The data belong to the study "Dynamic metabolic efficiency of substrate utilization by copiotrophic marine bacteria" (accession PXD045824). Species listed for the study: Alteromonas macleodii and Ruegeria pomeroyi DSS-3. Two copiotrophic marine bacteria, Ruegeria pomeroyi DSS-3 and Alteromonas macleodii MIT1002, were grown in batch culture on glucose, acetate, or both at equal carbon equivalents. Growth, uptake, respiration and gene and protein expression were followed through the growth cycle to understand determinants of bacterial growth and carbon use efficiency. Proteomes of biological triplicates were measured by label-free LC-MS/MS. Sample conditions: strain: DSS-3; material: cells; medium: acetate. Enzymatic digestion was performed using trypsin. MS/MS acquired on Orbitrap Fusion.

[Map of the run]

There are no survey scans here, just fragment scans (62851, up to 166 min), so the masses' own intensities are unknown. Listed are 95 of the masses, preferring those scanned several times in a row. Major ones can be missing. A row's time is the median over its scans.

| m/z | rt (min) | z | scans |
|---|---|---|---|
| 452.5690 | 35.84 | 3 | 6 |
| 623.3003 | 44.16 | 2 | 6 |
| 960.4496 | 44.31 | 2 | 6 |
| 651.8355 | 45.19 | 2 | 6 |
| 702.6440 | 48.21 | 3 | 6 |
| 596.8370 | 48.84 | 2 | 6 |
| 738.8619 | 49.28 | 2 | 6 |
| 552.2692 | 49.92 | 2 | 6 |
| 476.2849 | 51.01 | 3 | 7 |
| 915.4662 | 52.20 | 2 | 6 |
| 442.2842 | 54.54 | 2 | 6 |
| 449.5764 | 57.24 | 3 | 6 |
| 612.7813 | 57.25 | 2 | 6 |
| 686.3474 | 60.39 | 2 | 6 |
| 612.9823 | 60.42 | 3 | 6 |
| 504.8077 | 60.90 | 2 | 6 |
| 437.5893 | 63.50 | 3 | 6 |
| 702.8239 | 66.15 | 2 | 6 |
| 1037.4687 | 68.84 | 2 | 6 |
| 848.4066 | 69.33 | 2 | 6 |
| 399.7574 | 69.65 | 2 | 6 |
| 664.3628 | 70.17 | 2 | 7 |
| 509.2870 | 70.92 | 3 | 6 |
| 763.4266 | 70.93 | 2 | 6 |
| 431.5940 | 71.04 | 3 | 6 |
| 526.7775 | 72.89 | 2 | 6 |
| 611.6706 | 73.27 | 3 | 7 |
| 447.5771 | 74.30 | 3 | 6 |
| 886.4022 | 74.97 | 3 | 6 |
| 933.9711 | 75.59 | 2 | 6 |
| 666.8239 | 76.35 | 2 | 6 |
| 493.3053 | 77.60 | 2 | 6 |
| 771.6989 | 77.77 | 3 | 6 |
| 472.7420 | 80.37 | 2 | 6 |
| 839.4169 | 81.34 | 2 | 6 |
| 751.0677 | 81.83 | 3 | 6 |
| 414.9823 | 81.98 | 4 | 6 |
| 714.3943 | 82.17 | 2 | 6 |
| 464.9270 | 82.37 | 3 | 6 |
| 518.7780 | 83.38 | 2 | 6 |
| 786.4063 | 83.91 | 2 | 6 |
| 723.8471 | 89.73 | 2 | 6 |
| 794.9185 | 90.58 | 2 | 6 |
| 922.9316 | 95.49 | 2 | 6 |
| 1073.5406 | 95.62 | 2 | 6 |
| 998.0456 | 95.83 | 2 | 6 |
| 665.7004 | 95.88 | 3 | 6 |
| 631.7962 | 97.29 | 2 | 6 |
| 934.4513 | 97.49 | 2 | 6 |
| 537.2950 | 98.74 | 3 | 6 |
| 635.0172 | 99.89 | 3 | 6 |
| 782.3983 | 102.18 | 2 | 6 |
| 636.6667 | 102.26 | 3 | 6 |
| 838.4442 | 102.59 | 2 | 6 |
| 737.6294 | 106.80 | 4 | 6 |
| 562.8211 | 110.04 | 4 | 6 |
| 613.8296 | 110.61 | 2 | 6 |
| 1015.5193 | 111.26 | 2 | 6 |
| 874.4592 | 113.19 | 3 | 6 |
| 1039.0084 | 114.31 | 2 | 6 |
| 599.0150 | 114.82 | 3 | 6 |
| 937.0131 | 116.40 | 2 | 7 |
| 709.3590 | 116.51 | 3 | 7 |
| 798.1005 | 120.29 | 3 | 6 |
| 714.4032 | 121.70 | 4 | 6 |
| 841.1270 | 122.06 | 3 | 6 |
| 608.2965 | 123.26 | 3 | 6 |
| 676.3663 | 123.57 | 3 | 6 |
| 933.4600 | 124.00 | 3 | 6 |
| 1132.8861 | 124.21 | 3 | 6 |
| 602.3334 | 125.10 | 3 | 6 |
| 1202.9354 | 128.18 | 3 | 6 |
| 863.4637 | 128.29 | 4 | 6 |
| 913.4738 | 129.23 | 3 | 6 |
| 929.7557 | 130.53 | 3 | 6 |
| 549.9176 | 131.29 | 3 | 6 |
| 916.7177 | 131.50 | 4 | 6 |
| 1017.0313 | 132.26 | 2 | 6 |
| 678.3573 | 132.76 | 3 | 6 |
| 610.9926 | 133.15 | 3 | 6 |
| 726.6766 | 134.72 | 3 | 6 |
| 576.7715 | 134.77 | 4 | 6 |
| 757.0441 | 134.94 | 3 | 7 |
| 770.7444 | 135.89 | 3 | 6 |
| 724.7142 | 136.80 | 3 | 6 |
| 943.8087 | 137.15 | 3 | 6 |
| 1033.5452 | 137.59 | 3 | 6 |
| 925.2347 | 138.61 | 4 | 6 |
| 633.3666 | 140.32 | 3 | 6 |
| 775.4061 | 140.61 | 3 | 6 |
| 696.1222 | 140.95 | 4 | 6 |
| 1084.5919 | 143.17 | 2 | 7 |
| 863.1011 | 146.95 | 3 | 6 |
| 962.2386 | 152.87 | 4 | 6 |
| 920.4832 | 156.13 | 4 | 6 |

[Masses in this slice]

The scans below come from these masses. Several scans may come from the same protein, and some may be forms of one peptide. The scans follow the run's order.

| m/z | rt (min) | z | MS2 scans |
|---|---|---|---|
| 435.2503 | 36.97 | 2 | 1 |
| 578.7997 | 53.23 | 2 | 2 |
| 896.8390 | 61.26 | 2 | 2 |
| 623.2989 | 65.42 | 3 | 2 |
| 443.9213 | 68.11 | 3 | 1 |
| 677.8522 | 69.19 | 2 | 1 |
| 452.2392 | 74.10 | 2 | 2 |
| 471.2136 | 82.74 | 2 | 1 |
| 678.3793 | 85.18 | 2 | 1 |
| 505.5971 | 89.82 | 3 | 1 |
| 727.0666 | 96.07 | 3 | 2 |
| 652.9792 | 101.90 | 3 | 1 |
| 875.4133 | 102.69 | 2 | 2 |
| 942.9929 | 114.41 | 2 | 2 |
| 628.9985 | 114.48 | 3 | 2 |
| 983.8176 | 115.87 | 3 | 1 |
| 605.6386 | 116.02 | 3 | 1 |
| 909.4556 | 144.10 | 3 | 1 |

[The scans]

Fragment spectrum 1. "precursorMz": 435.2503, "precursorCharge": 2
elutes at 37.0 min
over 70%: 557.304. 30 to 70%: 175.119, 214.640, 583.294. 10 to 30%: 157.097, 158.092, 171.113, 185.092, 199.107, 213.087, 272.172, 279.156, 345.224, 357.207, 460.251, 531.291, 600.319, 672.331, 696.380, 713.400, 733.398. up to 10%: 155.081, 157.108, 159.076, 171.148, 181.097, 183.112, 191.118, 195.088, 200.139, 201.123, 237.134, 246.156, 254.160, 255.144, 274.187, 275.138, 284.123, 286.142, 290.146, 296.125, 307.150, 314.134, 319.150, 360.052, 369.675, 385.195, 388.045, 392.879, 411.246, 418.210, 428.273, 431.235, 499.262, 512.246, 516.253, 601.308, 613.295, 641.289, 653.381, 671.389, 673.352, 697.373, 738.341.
Explained peaks: b2 157.097 | y1-H2O 157.108 | y1-NH3 158.092 | y1 175.119 | y2-H2O 254.160 | y2-NH3 255.144 | y2 272.172 | internal LGD 286.142 | y6++ 357.207 | y3-NH3 411.246 | y3 428.273 | y5-NH3 583.294 | y5 600.319 | y6-NH3 696.380 | y6 713.400
Top hit: GVLGDRPR
Confidence in the match: high
From: Formate dehydrogenase, beta subunit (SPO0833, Q5LV69)

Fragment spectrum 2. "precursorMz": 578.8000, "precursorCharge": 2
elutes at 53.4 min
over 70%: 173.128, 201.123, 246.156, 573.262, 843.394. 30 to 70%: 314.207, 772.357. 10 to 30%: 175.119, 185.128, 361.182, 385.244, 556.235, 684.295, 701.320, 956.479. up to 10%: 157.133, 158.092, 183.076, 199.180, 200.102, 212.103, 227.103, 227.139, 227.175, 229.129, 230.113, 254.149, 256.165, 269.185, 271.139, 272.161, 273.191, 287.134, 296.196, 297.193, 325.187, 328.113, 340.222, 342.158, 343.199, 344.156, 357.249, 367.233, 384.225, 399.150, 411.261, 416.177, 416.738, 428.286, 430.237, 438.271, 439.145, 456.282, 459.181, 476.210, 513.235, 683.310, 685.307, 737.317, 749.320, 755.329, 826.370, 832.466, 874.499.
Explained peaks: internal IA-CO 157.133 | y1-NH3 158.092 | a2 173.128 | y1 175.119 | internal IA 185.128 | internal LI-CO 199.180 | internal AQ 200.102 | b2 201.123 | internal LI 227.175 | y2-NH3 229.129 | y2 246.156 | internal IAA 256.165 | internal AAQ 271.139 | y5++ 287.134 | b3-H2O 296.196 | b3 314.207 | internal PDD 328.113 | y6-H2O++ 342.158 | y3-NH3 344.156 | a4 357.249 | y3 361.182 | b4-H2O 367.233 | internal IAAQ 384.225 | b4 385.244 | internal PDDA 399.150 | a5 428.286 | b5-H2O 438.271 | b5 456.282 | y4-NH3 459.181 | y4 476.210 | y5-NH3 556.235 | y5 573.262 | y6-H2O 683.310 | y6-NH3 684.295 | y6 701.320 | y7-NH3 755.329 | y7 772.357 | y8-NH3 826.370 | y8 843.394 | y9 956.479
Top hit: SLIAAQPDDAR
Confidence in the match: high
From: Amidohydrolase domain protein (SPO0955, Q5LUU7)

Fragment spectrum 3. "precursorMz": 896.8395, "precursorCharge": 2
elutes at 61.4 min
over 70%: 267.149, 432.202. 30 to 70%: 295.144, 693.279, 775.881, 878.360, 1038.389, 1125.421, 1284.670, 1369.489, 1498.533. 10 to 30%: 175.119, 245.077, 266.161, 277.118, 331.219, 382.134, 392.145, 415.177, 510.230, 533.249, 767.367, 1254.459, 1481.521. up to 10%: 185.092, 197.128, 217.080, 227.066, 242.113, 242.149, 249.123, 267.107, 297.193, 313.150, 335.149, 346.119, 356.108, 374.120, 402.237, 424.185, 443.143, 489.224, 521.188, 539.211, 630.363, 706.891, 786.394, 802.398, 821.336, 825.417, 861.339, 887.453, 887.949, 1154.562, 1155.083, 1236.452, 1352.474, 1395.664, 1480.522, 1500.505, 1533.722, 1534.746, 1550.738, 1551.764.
Explained peaks: y1 175.119 | internal ES 217.080 | internal ED-H2O 227.066 | internal ED 245.077 | internal FE-CO 249.123 | a2 267.149 | internal FE 277.118 | b2 295.144 | y2 335.149 | internal C[Carbamidomethyl]GQ 346.119 | internal EDE-H2O 356.108 | internal EDE 374.120 | internal FED 392.145 | y3-NH3 415.177 | b3 424.185 | y3 432.202 | internal FEDE 521.188 | y4 533.249 | b4 539.211 | y5 693.279 | y6 821.336 | y7-NH3 861.339 | y7 878.360 | y8 1038.389 | y9 1125.421 | y10-H2O 1236.452 | y10 1254.459 | y11-NH3 1352.474 | y11 1369.489 | y12-H2O 1480.522 | y12-H2O isotope 1481.521 | y12 1498.533
Top hit: FFEDESC[Carbamidomethyl]GQC[Carbamidomethyl]TPC[Carbamidomethyl]R
Confidence in the match: high
From: Formate dehydrogenase, beta subunit (SPO0833, Q5LV69)

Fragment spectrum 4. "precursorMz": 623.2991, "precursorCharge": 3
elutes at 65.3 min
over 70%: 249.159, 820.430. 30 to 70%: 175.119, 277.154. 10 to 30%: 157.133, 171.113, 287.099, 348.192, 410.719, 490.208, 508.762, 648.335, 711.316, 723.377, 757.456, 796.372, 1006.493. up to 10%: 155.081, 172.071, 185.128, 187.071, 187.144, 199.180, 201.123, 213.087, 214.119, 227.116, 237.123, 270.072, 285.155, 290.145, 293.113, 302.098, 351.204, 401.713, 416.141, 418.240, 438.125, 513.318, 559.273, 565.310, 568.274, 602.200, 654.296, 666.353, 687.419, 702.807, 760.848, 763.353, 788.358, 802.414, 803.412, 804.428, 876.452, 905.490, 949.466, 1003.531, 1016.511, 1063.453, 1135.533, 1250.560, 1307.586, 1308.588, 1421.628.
Explained peaks: internal PG 155.081 | internal LA-CO 157.133 | internal AV 171.113 | internal NG 172.071 | y1 175.119 | internal LA 185.128 | internal EG 187.071 | internal VN 214.119 | a2 249.159 | b2 277.154 | internal AVN 285.155 | internal NGD 287.099 | y2 290.145 | internal GDE 302.098 | b3 348.192 | y7-H2O++ 401.713 | y7++ 410.719 | internal NGDE 416.141 | y3 418.240 | y4 565.310 | y10++ 568.274 | y12++ 654.296 | y5 666.353 | y13-NH3++ 702.807 | y13++ 711.316 | y6 723.377 | y14++ 760.848 | y15++ 796.372 | y7-H2O 802.414 | y7 820.430 | y8 949.466 | y9 1006.493 | y10 1135.533 | y11 1250.560 | y12 1307.586 | y12 isotope 1308.588 | y13 1421.628
Top hit: YLAVNGDEGEPGTFKDR
Confidence in the match: high
From: Formate dehydrogenase, beta subunit (SPO0833, Q5LV69)

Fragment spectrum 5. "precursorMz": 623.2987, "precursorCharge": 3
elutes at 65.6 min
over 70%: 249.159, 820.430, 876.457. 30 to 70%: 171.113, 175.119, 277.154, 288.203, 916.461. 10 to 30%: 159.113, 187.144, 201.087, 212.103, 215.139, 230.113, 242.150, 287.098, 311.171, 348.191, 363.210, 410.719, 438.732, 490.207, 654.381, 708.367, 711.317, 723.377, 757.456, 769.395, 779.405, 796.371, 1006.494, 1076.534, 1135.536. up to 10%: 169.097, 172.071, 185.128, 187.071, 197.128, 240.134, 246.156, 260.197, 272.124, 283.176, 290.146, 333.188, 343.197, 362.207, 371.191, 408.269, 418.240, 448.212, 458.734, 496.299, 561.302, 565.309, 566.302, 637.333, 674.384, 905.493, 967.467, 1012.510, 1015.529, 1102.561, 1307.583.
Same precursor as scan 4 and at about the same time. Recurring here: scan 4's y6, y7, y7++, y9, y10, y12, y13++ and y15++.
Explained peaks: y1 175.119 | a2 249.159 | b2 277.154 | internal NGD 287.098 | y2 290.146 | b3 348.191 | y7++ 410.719 | y3 418.240 | b5 561.302 | y4 565.309 | y13++ 711.317 | y6 723.377 | y15++ 796.371 | y7 820.430 | y9 1006.494 | y10 1135.536 | y12 1307.583
Top hit: YLAVNGDEGEPGTFKDR
Confidence in the match: high
From: Formate dehydrogenase, beta subunit (SPO0833, Q5LV69)
Further peaks fit a co-eluting peptide: VAAEPAAAYDLR (2+, m/z 623.83): b2 171.113 | b3 242.150 | y2 288.203 | b4 371.191 | y5 637.333 | y6 708.367 | y7 779.405 | y8 876.457 | y10 1076.534

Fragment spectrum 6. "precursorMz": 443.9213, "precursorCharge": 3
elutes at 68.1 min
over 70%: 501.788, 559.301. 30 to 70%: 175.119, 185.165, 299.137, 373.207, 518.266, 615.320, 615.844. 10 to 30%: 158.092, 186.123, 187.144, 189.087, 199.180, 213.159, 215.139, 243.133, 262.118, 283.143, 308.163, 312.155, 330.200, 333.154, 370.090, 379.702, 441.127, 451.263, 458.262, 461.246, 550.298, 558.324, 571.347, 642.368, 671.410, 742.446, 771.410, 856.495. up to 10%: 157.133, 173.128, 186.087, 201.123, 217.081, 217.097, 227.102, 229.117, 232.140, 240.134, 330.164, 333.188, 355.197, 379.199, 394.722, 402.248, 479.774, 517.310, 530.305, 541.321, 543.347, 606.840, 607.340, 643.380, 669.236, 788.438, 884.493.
Explained peaks: y1-NH3 158.092 | y1 175.119 | a2 185.165 | internal TL-CO 187.144 | internal DT-CO 189.087 | b2 213.159 | internal TL 215.139 | internal DT 217.081 | internal LD 229.117 | internal LE 243.133 | internal LDT-H2O 312.155 | internal LDT 330.164 | y5++ 330.200 | y6++ 394.722 | y7++ 451.263 | y8++ 501.788 | y4-NH3 541.321 | y9-H2O++ 550.298 | y9++ 559.301 | y10-H2O++ 606.840 | y10-H2O++ isotope 607.340 | y10++ 615.844 | y5-NH3 642.368 | y6-NH3 771.410 | y6 788.438 | y7-NH3 884.493
Top hit: VLDTLETNLRR
Confidence in the match: high
From: Amidohydrolase domain protein (SPO0955, Q5LUU7)
Further peaks fit a co-eluting peptide: SLKEIFPGQTGR (3+, m/z 444.91): b2 201.123 | y2 232.140 | y3 333.188 | b4 458.262 | y4 461.246 | y5 518.266 | b5 571.347 | y6 615.320

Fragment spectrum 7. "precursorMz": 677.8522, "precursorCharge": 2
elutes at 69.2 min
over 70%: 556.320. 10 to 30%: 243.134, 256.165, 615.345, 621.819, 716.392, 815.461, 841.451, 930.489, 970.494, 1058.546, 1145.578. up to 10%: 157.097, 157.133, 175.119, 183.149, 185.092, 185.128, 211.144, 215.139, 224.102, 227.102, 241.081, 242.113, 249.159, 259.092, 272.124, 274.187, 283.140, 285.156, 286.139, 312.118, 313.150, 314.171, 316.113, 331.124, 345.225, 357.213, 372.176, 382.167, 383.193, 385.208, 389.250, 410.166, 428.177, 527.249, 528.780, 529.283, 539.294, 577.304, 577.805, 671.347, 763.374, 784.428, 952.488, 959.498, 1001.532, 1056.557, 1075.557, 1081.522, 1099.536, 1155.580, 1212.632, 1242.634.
Explained peaks: internal AL-CO 157.133 | y1 175.119 | internal AL 185.128 | internal LE-CO 215.139 | internal EE-H2O 241.081 | internal LE 243.134 | b3 256.165 | internal EE 259.092 | y2 274.187 | internal PGQ 283.140 | internal GQV 285.156 | internal GLD 286.139 | internal ALE 314.171 | internal EEG 316.113 | a4 357.213 | internal LEE 372.176 | internal GLDP 383.193 | b4 385.208 | y5-NH3 539.294 | y5 556.320 | y6 671.347 | y7 784.428 | y8 841.451 | y9-H2O 952.488 | y9 970.494 | b11 1081.522 | y10 1099.536
Top hit: AALEEGLDPGQVR
Confidence in the match: high
From: Formate dehydrogenase, beta subunit (SPO0833, Q5LV69)
Further peaks fit a co-eluting peptide: IPSGADVTPETLR (2+, m/z 678.36): b2 211.144 | y3 389.250 | y5 615.345 | y6 716.392 | y7 815.461 | y8 930.489 | y10 1058.546 | y11 1145.578 | y12 1242.634

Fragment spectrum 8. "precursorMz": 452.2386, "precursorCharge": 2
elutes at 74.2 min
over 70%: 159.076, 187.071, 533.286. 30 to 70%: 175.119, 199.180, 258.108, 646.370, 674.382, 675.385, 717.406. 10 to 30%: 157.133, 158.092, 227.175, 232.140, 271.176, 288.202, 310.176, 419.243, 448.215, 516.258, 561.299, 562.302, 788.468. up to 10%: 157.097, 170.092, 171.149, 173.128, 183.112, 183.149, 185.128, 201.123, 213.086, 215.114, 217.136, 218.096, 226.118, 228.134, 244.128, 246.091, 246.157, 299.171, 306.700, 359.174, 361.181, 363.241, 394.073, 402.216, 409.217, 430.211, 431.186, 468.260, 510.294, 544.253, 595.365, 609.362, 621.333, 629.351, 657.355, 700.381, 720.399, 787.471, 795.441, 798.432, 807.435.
Explained peaks: internal AL-CO 157.133 | y1-NH3 158.092 | a2 159.076 | y1 175.119 | internal AL 185.128 | b2 187.071 | internal NM-CO 218.096 | internal LN 228.134 | internal NM 246.091 | b3 258.108 | y2-NH3 271.176 | y2 288.202 | internal ALN 299.171 | internal LNM 359.174 | y3-NH3 402.216 | y3 419.243 | internal ALNM 430.211 | y4-NH3 516.258 | y4 533.286 | y5 646.370 | y6-NH3 700.381 | y6 717.406
Top hit: DAALNMLR
Confidence in the match: high
From: Formate dehydrogenase, beta subunit (SPO0833, Q5LV69)
Further peaks fit a co-eluting peptide: IILLSEGR (2+, m/z 450.78): b2 227.175 | y2 232.140 | y3 361.181 | y4 448.215 | y5 561.299 | y6 674.382 | y7 787.471

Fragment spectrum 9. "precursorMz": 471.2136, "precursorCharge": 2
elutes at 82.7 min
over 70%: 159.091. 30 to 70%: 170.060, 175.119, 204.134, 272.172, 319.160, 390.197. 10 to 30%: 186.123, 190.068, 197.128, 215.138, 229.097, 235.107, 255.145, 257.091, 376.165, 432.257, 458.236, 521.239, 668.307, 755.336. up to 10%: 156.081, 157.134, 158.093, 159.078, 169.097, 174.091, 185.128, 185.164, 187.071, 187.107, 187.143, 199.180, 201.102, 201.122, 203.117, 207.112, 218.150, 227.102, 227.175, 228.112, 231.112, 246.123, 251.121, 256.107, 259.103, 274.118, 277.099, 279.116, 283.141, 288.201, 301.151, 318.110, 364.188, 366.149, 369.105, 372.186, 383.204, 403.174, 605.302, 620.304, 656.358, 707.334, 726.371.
Explained peaks: immonium W 159.091 | y2-H2O 186.123 | internal AD 187.071 | y2-NH3 187.107 | y2 204.134 | internal SF-CO 207.112 | internal SF 235.107 | a2 246.123 | internal FM-CO 251.121 | b2-H2O 256.107 | b2 274.118 | internal FM 279.116 | y3-H2O 301.151 | internal MAD 318.110 | y3 319.160 | internal SFM 366.149 | y4-H2O 372.186 | y4 390.197 | b3-H2O 403.174 | y5 521.239 | y6 668.307 | y7 755.336
Top hit: WSFMADGK
Confidence in the match: high
From: Amidohydrolase domain protein (SPO0955, Q5LUU7)

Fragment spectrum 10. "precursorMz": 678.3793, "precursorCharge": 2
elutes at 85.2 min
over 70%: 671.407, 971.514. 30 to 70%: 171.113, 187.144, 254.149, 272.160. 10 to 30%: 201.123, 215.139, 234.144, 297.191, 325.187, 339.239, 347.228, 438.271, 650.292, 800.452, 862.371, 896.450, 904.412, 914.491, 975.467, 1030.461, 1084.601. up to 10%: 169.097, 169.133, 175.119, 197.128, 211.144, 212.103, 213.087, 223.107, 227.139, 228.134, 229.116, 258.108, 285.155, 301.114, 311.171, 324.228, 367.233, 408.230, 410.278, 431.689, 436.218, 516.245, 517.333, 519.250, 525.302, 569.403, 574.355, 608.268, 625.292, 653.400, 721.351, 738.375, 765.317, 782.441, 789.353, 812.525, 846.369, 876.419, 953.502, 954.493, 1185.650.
Explained peaks: b2 171.113 | internal IT-CO 187.144 | internal IT-H2O 197.128 | internal LS 201.123 | internal PGG 212.103 | internal IT 215.139 | internal GGI 228.134 | y2 234.144 | b3-H2O 254.149 | b3 272.160 | internal IGN 285.155 | internal GNE 301.114 | internal PGGI 325.187 | y3 347.228 | b4-H2O 367.233 | internal PGGIL 438.271 | y5 517.333 | internal PGGILS 525.302 | y6 574.355 | y7-H2O 653.400 | y7 671.407 | y8-H2O 782.441 | y8 800.452 | b10 896.450 | y9 914.491 | y10-H2O 953.502 | y10-NH3 954.493 | y10 971.514 | y11 1084.601 | y12 1185.650
Top hit: GITIGNEPGGILSK
Confidence in the match: high
From: Amidohydrolase domain protein (SPO0955, Q5LUU7)

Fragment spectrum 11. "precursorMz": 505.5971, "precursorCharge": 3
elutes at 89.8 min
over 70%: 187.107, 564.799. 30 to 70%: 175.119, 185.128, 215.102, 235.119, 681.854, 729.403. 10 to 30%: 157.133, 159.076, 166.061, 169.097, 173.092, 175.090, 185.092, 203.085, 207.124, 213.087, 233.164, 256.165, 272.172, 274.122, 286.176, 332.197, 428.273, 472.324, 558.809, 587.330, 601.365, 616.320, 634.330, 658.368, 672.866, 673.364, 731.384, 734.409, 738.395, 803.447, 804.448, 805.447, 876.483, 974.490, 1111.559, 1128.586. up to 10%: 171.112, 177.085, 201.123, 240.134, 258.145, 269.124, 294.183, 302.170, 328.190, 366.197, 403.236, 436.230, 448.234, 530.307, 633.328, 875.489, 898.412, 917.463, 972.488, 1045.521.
Explained peaks: a2 187.107 | b2 215.102 | internal IAA 256.165 | internal MAA 274.122 | y2 294.183 | b3 328.190 | y4 530.307 | y5 587.330 | y6 658.368 | y7 729.403 | y9 917.463 | y10 974.490 | y11 1045.521
Top hit: DVIAAAGGMAAGHVFK
Confidence in the match: high
From: Formate dehydrogenase, beta subunit (SPO0833, Q5LV69)

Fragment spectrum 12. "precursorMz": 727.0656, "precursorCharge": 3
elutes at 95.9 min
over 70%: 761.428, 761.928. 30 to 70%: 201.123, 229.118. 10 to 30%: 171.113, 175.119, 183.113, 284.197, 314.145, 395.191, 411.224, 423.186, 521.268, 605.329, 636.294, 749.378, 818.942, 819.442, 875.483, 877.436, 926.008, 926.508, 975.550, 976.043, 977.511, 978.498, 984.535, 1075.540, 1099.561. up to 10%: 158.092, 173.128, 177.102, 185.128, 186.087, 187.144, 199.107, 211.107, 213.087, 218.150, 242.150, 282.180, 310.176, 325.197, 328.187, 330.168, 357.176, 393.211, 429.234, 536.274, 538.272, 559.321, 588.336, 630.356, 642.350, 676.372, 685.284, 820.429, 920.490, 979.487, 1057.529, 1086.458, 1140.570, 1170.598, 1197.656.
Explained peaks: y1-NH3 158.092 | y1 175.119 | a2 201.123 | b2-H2O 211.107 | b2 229.118 | internal AVA 242.150 | internal AVL 284.197 | b3-H2O 310.176 | internal PAR 325.197 | b3 328.187 | internal TLD 330.168 | b4-H2O 411.224 | b4 429.234 | y5 559.321 | y6 630.356 | y15++ 761.428 | y15++ isotope 761.928 | y16++ 818.942 | y16++ isotope 819.442 | y17++ 875.483 | y18++ 926.008 | y18++ isotope 926.508 | y19++ 975.550 | y19++ isotope 976.043 | y12 1197.656
Top hit: EVVTLDPARPTAQAVAVLGDR at M+1
Confidence in the match: fairly high
From: Amidohydrolase domain protein (SPO0955, Q5LUU7)

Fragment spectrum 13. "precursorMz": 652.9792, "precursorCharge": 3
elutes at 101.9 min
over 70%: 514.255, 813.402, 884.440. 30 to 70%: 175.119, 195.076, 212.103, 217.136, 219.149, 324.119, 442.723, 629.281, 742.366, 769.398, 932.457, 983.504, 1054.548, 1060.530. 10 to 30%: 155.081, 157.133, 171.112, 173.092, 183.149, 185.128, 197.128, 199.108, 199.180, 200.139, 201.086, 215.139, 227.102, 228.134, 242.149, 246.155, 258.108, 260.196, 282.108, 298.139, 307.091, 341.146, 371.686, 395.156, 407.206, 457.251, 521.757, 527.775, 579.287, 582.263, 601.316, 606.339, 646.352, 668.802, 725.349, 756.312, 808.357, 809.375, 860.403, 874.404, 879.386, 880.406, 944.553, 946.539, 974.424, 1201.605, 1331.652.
Explained peaks: internal AL-CO 157.133 | internal AV 171.112 | internal EA-CO 173.092 | y1 175.119 | internal AL 185.128 | b2-NH3 195.076 | internal PE-CO 199.108 | internal EA 201.086 | b2 212.103 | internal PE 227.102 | internal AVA 242.149 | internal QE 258.108 | internal PEA 298.139 | b3-NH3 324.119 | b3 341.146 | y6++ 371.686 | b4-NH3 395.156 | y7++ 407.206 | y8++ 442.723 | y4 514.255 | y10++ 527.775 | y11++ 601.316 | y5 629.281 | y6-NH3 725.349 | y6 742.366 | b7 756.312 | y7 813.402 | y8 884.440 | b9 974.424 | y9 983.504 | y10 1054.548 | y11 1201.605
Top hit: NPEASQEFAVAALDHAMR
Confidence in the match: high
From: Amidohydrolase domain protein (SPO0955, Q5LUU7)

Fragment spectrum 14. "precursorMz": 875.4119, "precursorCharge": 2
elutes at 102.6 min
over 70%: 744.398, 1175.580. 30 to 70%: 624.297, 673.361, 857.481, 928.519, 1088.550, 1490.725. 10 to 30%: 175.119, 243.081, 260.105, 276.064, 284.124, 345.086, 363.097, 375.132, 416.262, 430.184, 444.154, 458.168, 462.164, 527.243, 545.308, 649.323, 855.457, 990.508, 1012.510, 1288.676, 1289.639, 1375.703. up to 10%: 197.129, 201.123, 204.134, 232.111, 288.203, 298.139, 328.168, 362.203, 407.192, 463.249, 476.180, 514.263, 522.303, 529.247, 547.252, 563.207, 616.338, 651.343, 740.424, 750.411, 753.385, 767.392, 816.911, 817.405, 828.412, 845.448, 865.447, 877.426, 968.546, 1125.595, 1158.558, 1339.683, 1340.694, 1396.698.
Explained peaks: y1 175.119 | internal SL 201.123 | a2 232.111 | b2 260.105 | internal C[Carbamidomethyl]D 276.064 | y2 288.203 | internal C[Carbamidomethyl]DS-H2O 345.086 | internal C[Carbamidomethyl]DS 363.097 | b3 375.132 | y3 416.262 | b4-H2O 444.154 | b4 462.164 | internal C[Carbamidomethyl]DSL 476.180 | y4 545.308 | y5 616.338 | y6 673.361 | y7 744.398 | y8 857.481 | y9 928.519 | y10 1088.550 | y11-NH3 1158.558 | y11 1175.580 | y12 1288.676 | y13 1375.703 | y14 1490.725
Top hit: VC[Carbamidomethyl]DSLSC[Carbamidomethyl]ALAGAEQLR
Confidence in the match: high
From: Formate dehydrogenase, beta subunit (SPO0833, Q5LV69)

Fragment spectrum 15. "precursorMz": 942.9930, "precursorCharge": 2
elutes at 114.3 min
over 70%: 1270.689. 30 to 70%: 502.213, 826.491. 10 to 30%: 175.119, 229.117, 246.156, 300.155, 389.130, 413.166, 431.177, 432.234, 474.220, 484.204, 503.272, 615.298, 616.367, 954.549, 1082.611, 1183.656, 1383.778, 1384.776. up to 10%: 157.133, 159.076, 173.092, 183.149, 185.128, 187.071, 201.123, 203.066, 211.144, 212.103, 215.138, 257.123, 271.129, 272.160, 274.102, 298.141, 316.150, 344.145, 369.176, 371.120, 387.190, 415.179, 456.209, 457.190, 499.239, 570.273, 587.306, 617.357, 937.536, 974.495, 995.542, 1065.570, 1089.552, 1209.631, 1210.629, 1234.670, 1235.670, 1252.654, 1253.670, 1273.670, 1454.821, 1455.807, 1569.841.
Explained peaks: internal AI-CO 157.133 | internal DA-CO 159.076 | y1 175.119 | internal PI-CO 183.149 | internal AI 185.128 | internal DA 187.071 | internal IS 201.123 | b2 203.066 | internal PI 211.144 | internal DL 229.117 | y2 246.156 | internal QQ 257.123 | internal AIS 272.160 | b3-H2O 298.141 | internal LDA 300.155 | b3 316.150 | internal DLD 344.145 | internal DAIS 387.190 | b4-H2O 413.166 | internal DLDA 415.179 | b4 431.177 | y3 432.234 | a5 474.220 | b5-H2O 484.204 | b5 502.213 | y4 503.272 | a6 587.306 | b6 615.298 | y7 826.491 | y8 954.549 | y9 1082.611 | y10 1183.656 | y11-NH3 1253.670 | y11 1270.689 | y12 1383.778 | y12 isotope 1384.776 | y13 1454.821 | y14 1569.841
Top hit: SDLDAISTQQPILAWAR
Confidence in the match: high
From: Amidohydrolase domain protein (SPO0955, Q5LUU7)

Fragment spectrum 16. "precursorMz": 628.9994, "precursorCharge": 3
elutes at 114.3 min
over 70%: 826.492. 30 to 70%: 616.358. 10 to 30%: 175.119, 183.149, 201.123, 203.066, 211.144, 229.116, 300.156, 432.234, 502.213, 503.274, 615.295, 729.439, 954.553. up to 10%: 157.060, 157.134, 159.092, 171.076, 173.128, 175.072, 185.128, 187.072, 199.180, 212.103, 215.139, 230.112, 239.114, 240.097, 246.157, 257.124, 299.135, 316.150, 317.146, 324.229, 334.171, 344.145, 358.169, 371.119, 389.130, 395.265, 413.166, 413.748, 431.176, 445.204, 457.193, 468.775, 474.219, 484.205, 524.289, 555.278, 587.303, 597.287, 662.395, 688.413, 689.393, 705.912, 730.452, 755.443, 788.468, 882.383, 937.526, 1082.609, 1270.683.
The same neutral mass as scan 15, at another charge and at about the same time. The peaks in common include that scan's y1, y2, y3, y4, y7, y8, y9 and y11.
Explained peaks: internal AI-CO 157.134 | immonium W 159.092 | internal IS-CO 173.128 | a2 175.072 | y1 175.119 | internal PI-CO 183.149 | internal AI 185.128 | internal DA 187.072 | internal IS 201.123 | b2 203.066 | internal PI 211.144 | internal TQ-H2O 212.103 | internal DL 229.116 | internal TQ 230.112 | y2 246.157 | internal QQ 257.124 | internal STQ-H2O 299.135 | internal LDA 300.156 | b3 316.150 | internal STQ 317.146 | internal PIL 324.229 | internal DLD 344.145 | internal TQQ 358.169 | internal PILA 395.265 | b4-H2O 413.166 | y7++ 413.748 | b4 431.176 | y3 432.234 | internal STQQ 445.204 | a5 474.219 | b5-H2O 484.205 | b5 502.213 | y4 503.274 | a6 587.303 | b6-H2O 597.287 | b6 615.295 | y5 616.358 | y6 729.439 | y7 826.492 | y8-NH3 937.526 | y8 954.553 | y9 1082.609 | y11 1270.683
Top hit: SDLDAISTQQPILAWAR
Confidence in the match: high
From: Amidohydrolase domain protein (SPO0955, Q5LUU7)

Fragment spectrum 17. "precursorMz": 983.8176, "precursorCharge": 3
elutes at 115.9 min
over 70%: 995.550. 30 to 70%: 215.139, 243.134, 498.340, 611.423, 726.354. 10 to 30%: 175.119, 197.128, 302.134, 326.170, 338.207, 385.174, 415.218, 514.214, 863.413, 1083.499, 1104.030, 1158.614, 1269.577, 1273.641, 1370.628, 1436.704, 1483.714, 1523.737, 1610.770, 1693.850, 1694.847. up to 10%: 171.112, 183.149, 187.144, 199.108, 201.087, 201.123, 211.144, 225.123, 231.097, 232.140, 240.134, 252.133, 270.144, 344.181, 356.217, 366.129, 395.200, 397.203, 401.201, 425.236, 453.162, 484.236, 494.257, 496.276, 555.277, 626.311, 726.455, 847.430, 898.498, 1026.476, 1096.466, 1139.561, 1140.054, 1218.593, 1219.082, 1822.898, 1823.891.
Explained peaks: y1 175.119 | a2 187.144 | b2-H2O 197.128 | b2 215.139 | y2 232.140 | internal AAP 240.134 | internal APT-H2O 252.133 | internal APT 270.144 | internal TEA 302.134 | b3-H2O 326.170 | b3 344.181 | internal PTAD 385.174 | y3 395.200 | b4-H2O 397.203 | internal TEAV 401.201 | b4 415.218 | b5-H2O 496.276 | internal PTADE 514.214 | y6 726.354 | y14++ 847.430 | y7 863.413 | y8 1026.476 | y9 1083.499 | y19++ 1104.030 | y20++ 1139.561 | y20++ isotope 1140.054 | y22++ 1218.593 | y10 1269.577 | y11 1370.628 | y12 1483.714 | y14 1693.850 | y14 isotope 1694.847 | y15 1822.898 | y15 isotope 1823.891
Top hit: LTEAVSAAPTADEPILTWGYHPSFYGR
Confidence in the match: high
From: Amidohydrolase domain protein (SPO0955, Q5LUU7)
Further peaks fit a co-eluting peptide: ELLSSYDYPGDDIPIIR (2+, m/z 983.49): b2 243.134 | b3 356.217 | y4 498.340 | y5 611.423 | y6 726.455 | y8 898.498 | y9 995.550 | y10 1158.614 | y11 1273.641 | y12 1436.704 | y13 1523.737 | y14 1610.770

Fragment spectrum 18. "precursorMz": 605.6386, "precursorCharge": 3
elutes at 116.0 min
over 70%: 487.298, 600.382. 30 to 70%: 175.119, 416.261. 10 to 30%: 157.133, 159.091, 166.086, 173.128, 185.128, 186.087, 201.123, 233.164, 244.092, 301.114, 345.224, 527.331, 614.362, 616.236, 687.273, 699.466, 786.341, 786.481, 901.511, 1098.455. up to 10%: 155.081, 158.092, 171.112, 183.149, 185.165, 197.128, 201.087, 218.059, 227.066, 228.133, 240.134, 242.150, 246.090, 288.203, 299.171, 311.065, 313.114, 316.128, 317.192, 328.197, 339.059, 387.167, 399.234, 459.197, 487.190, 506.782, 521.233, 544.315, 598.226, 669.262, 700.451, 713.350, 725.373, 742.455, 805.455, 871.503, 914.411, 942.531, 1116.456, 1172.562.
Explained peaks: internal LA-CO 157.133 | a3 158.092 | immonium W 159.091 | internal AV 171.112 | y1 175.119 | internal LA 185.128 | b3 186.087 | internal EA 201.087 | internal VQ 228.133 | internal AGL 242.150 | internal QD 244.092 | y2 288.203 | internal AVQ 299.171 | b4 301.114 | internal WE 316.128 | y3-NH3 328.197 | y3 345.224 | internal WEA 387.167 | y4-NH3 399.234 | y4 416.261 | a5 459.197 | b5 487.190 | y5 487.298 | b6-H2O 598.226 | y6 600.382 | b6 616.236 | b7-H2O 669.262 | b7 687.273 | b8 786.341 | y8 786.481 | y9 901.511 | b11-H2O 1098.455 | b11 1116.456
Top hit: AGGDWEAVQDSVLAAGLR
Confidence in the match: high
From: Formate dehydrogenase, beta subunit (SPO0833, Q5LV69)

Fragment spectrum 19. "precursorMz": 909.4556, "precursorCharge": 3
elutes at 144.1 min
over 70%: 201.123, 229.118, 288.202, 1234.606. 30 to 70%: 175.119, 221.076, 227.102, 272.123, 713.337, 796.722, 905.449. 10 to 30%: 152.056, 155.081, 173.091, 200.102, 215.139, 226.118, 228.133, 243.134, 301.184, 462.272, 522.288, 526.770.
Explained peaks: none
Top hit: unassigned

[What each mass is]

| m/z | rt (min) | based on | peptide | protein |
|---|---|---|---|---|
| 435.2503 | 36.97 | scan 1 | GVLGDRPR | Formate dehydrogenase, beta subunit (Q5LV69) |
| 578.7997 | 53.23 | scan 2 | SLIAAQPDDAR | Amidohydrolase domain protein (Q5LUU7) |
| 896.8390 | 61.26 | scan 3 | FFEDESC[Carbamidomethyl]GQC[Carbamidomethyl]TPC[Carbamidomethyl]R | Formate dehydrogenase, beta subunit (Q5LV69) |
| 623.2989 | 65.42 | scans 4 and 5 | YLAVNGDEGEPGTFKDR | Formate dehydrogenase, beta subunit (Q5LV69) |
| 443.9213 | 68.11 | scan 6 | VLDTLETNLRR | Amidohydrolase domain protein (Q5LUU7) |
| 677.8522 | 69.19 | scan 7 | AALEEGLDPGQVR | Formate dehydrogenase, beta subunit (Q5LV69) |
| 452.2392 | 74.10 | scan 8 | DAALNMLR | Formate dehydrogenase, beta subunit (Q5LV69) |
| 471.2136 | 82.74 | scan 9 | WSFMADGK | Amidohydrolase domain protein (Q5LUU7) |
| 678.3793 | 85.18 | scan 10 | GITIGNEPGGILSK | Amidohydrolase domain protein (Q5LUU7) |
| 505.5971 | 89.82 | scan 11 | DVIAAAGGMAAGHVFK | Formate dehydrogenase, beta subunit (Q5LV69) |
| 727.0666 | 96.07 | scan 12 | EVVTLDPARPTAQAVAVLGDR at M+1 | Amidohydrolase domain protein (Q5LUU7) |
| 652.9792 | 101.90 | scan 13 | NPEASQEFAVAALDHAMR | Amidohydrolase domain protein (Q5LUU7) |
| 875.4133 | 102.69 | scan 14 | VC[Carbamidomethyl]DSLSC[Carbamidomethyl]ALAGAEQLR | Formate dehydrogenase, beta subunit (Q5LV69) |
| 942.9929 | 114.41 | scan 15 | SDLDAISTQQPILAWAR | Amidohydrolase domain protein (Q5LUU7) |
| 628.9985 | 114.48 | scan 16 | SDLDAISTQQPILAWAR | Amidohydrolase domain protein (Q5LUU7) |
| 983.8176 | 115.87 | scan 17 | LTEAVSAAPTADEPILTWGYHPSFYGR | Amidohydrolase domain protein (Q5LUU7) |
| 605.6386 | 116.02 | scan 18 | AGGDWEAVQDSVLAAGLR | Formate dehydrogenase, beta subunit (Q5LV69) |
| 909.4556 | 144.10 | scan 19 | unlabelled | - |

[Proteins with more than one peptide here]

- Scans 1, 3, 4, 5, 7, 8, 11, 14 and 18: 8 peptides of Formate dehydrogenase, beta subunit (SPO0833, Q5LV69). These scans cover residues 42-49, 114-142, 209-226, 250-266, 428-443 and 492-513 of its 567 residues.
- Scans 2, 6, 9, 10, 12, 13, 15, 16 and 17: 8 peptides of Amidohydrolase domain protein (SPO0955, Q5LUU7). These scans cover residues 53-73, 151-177, 181-197, 274-287, 306-324, 408-418 and 606-623 of its 631 residues.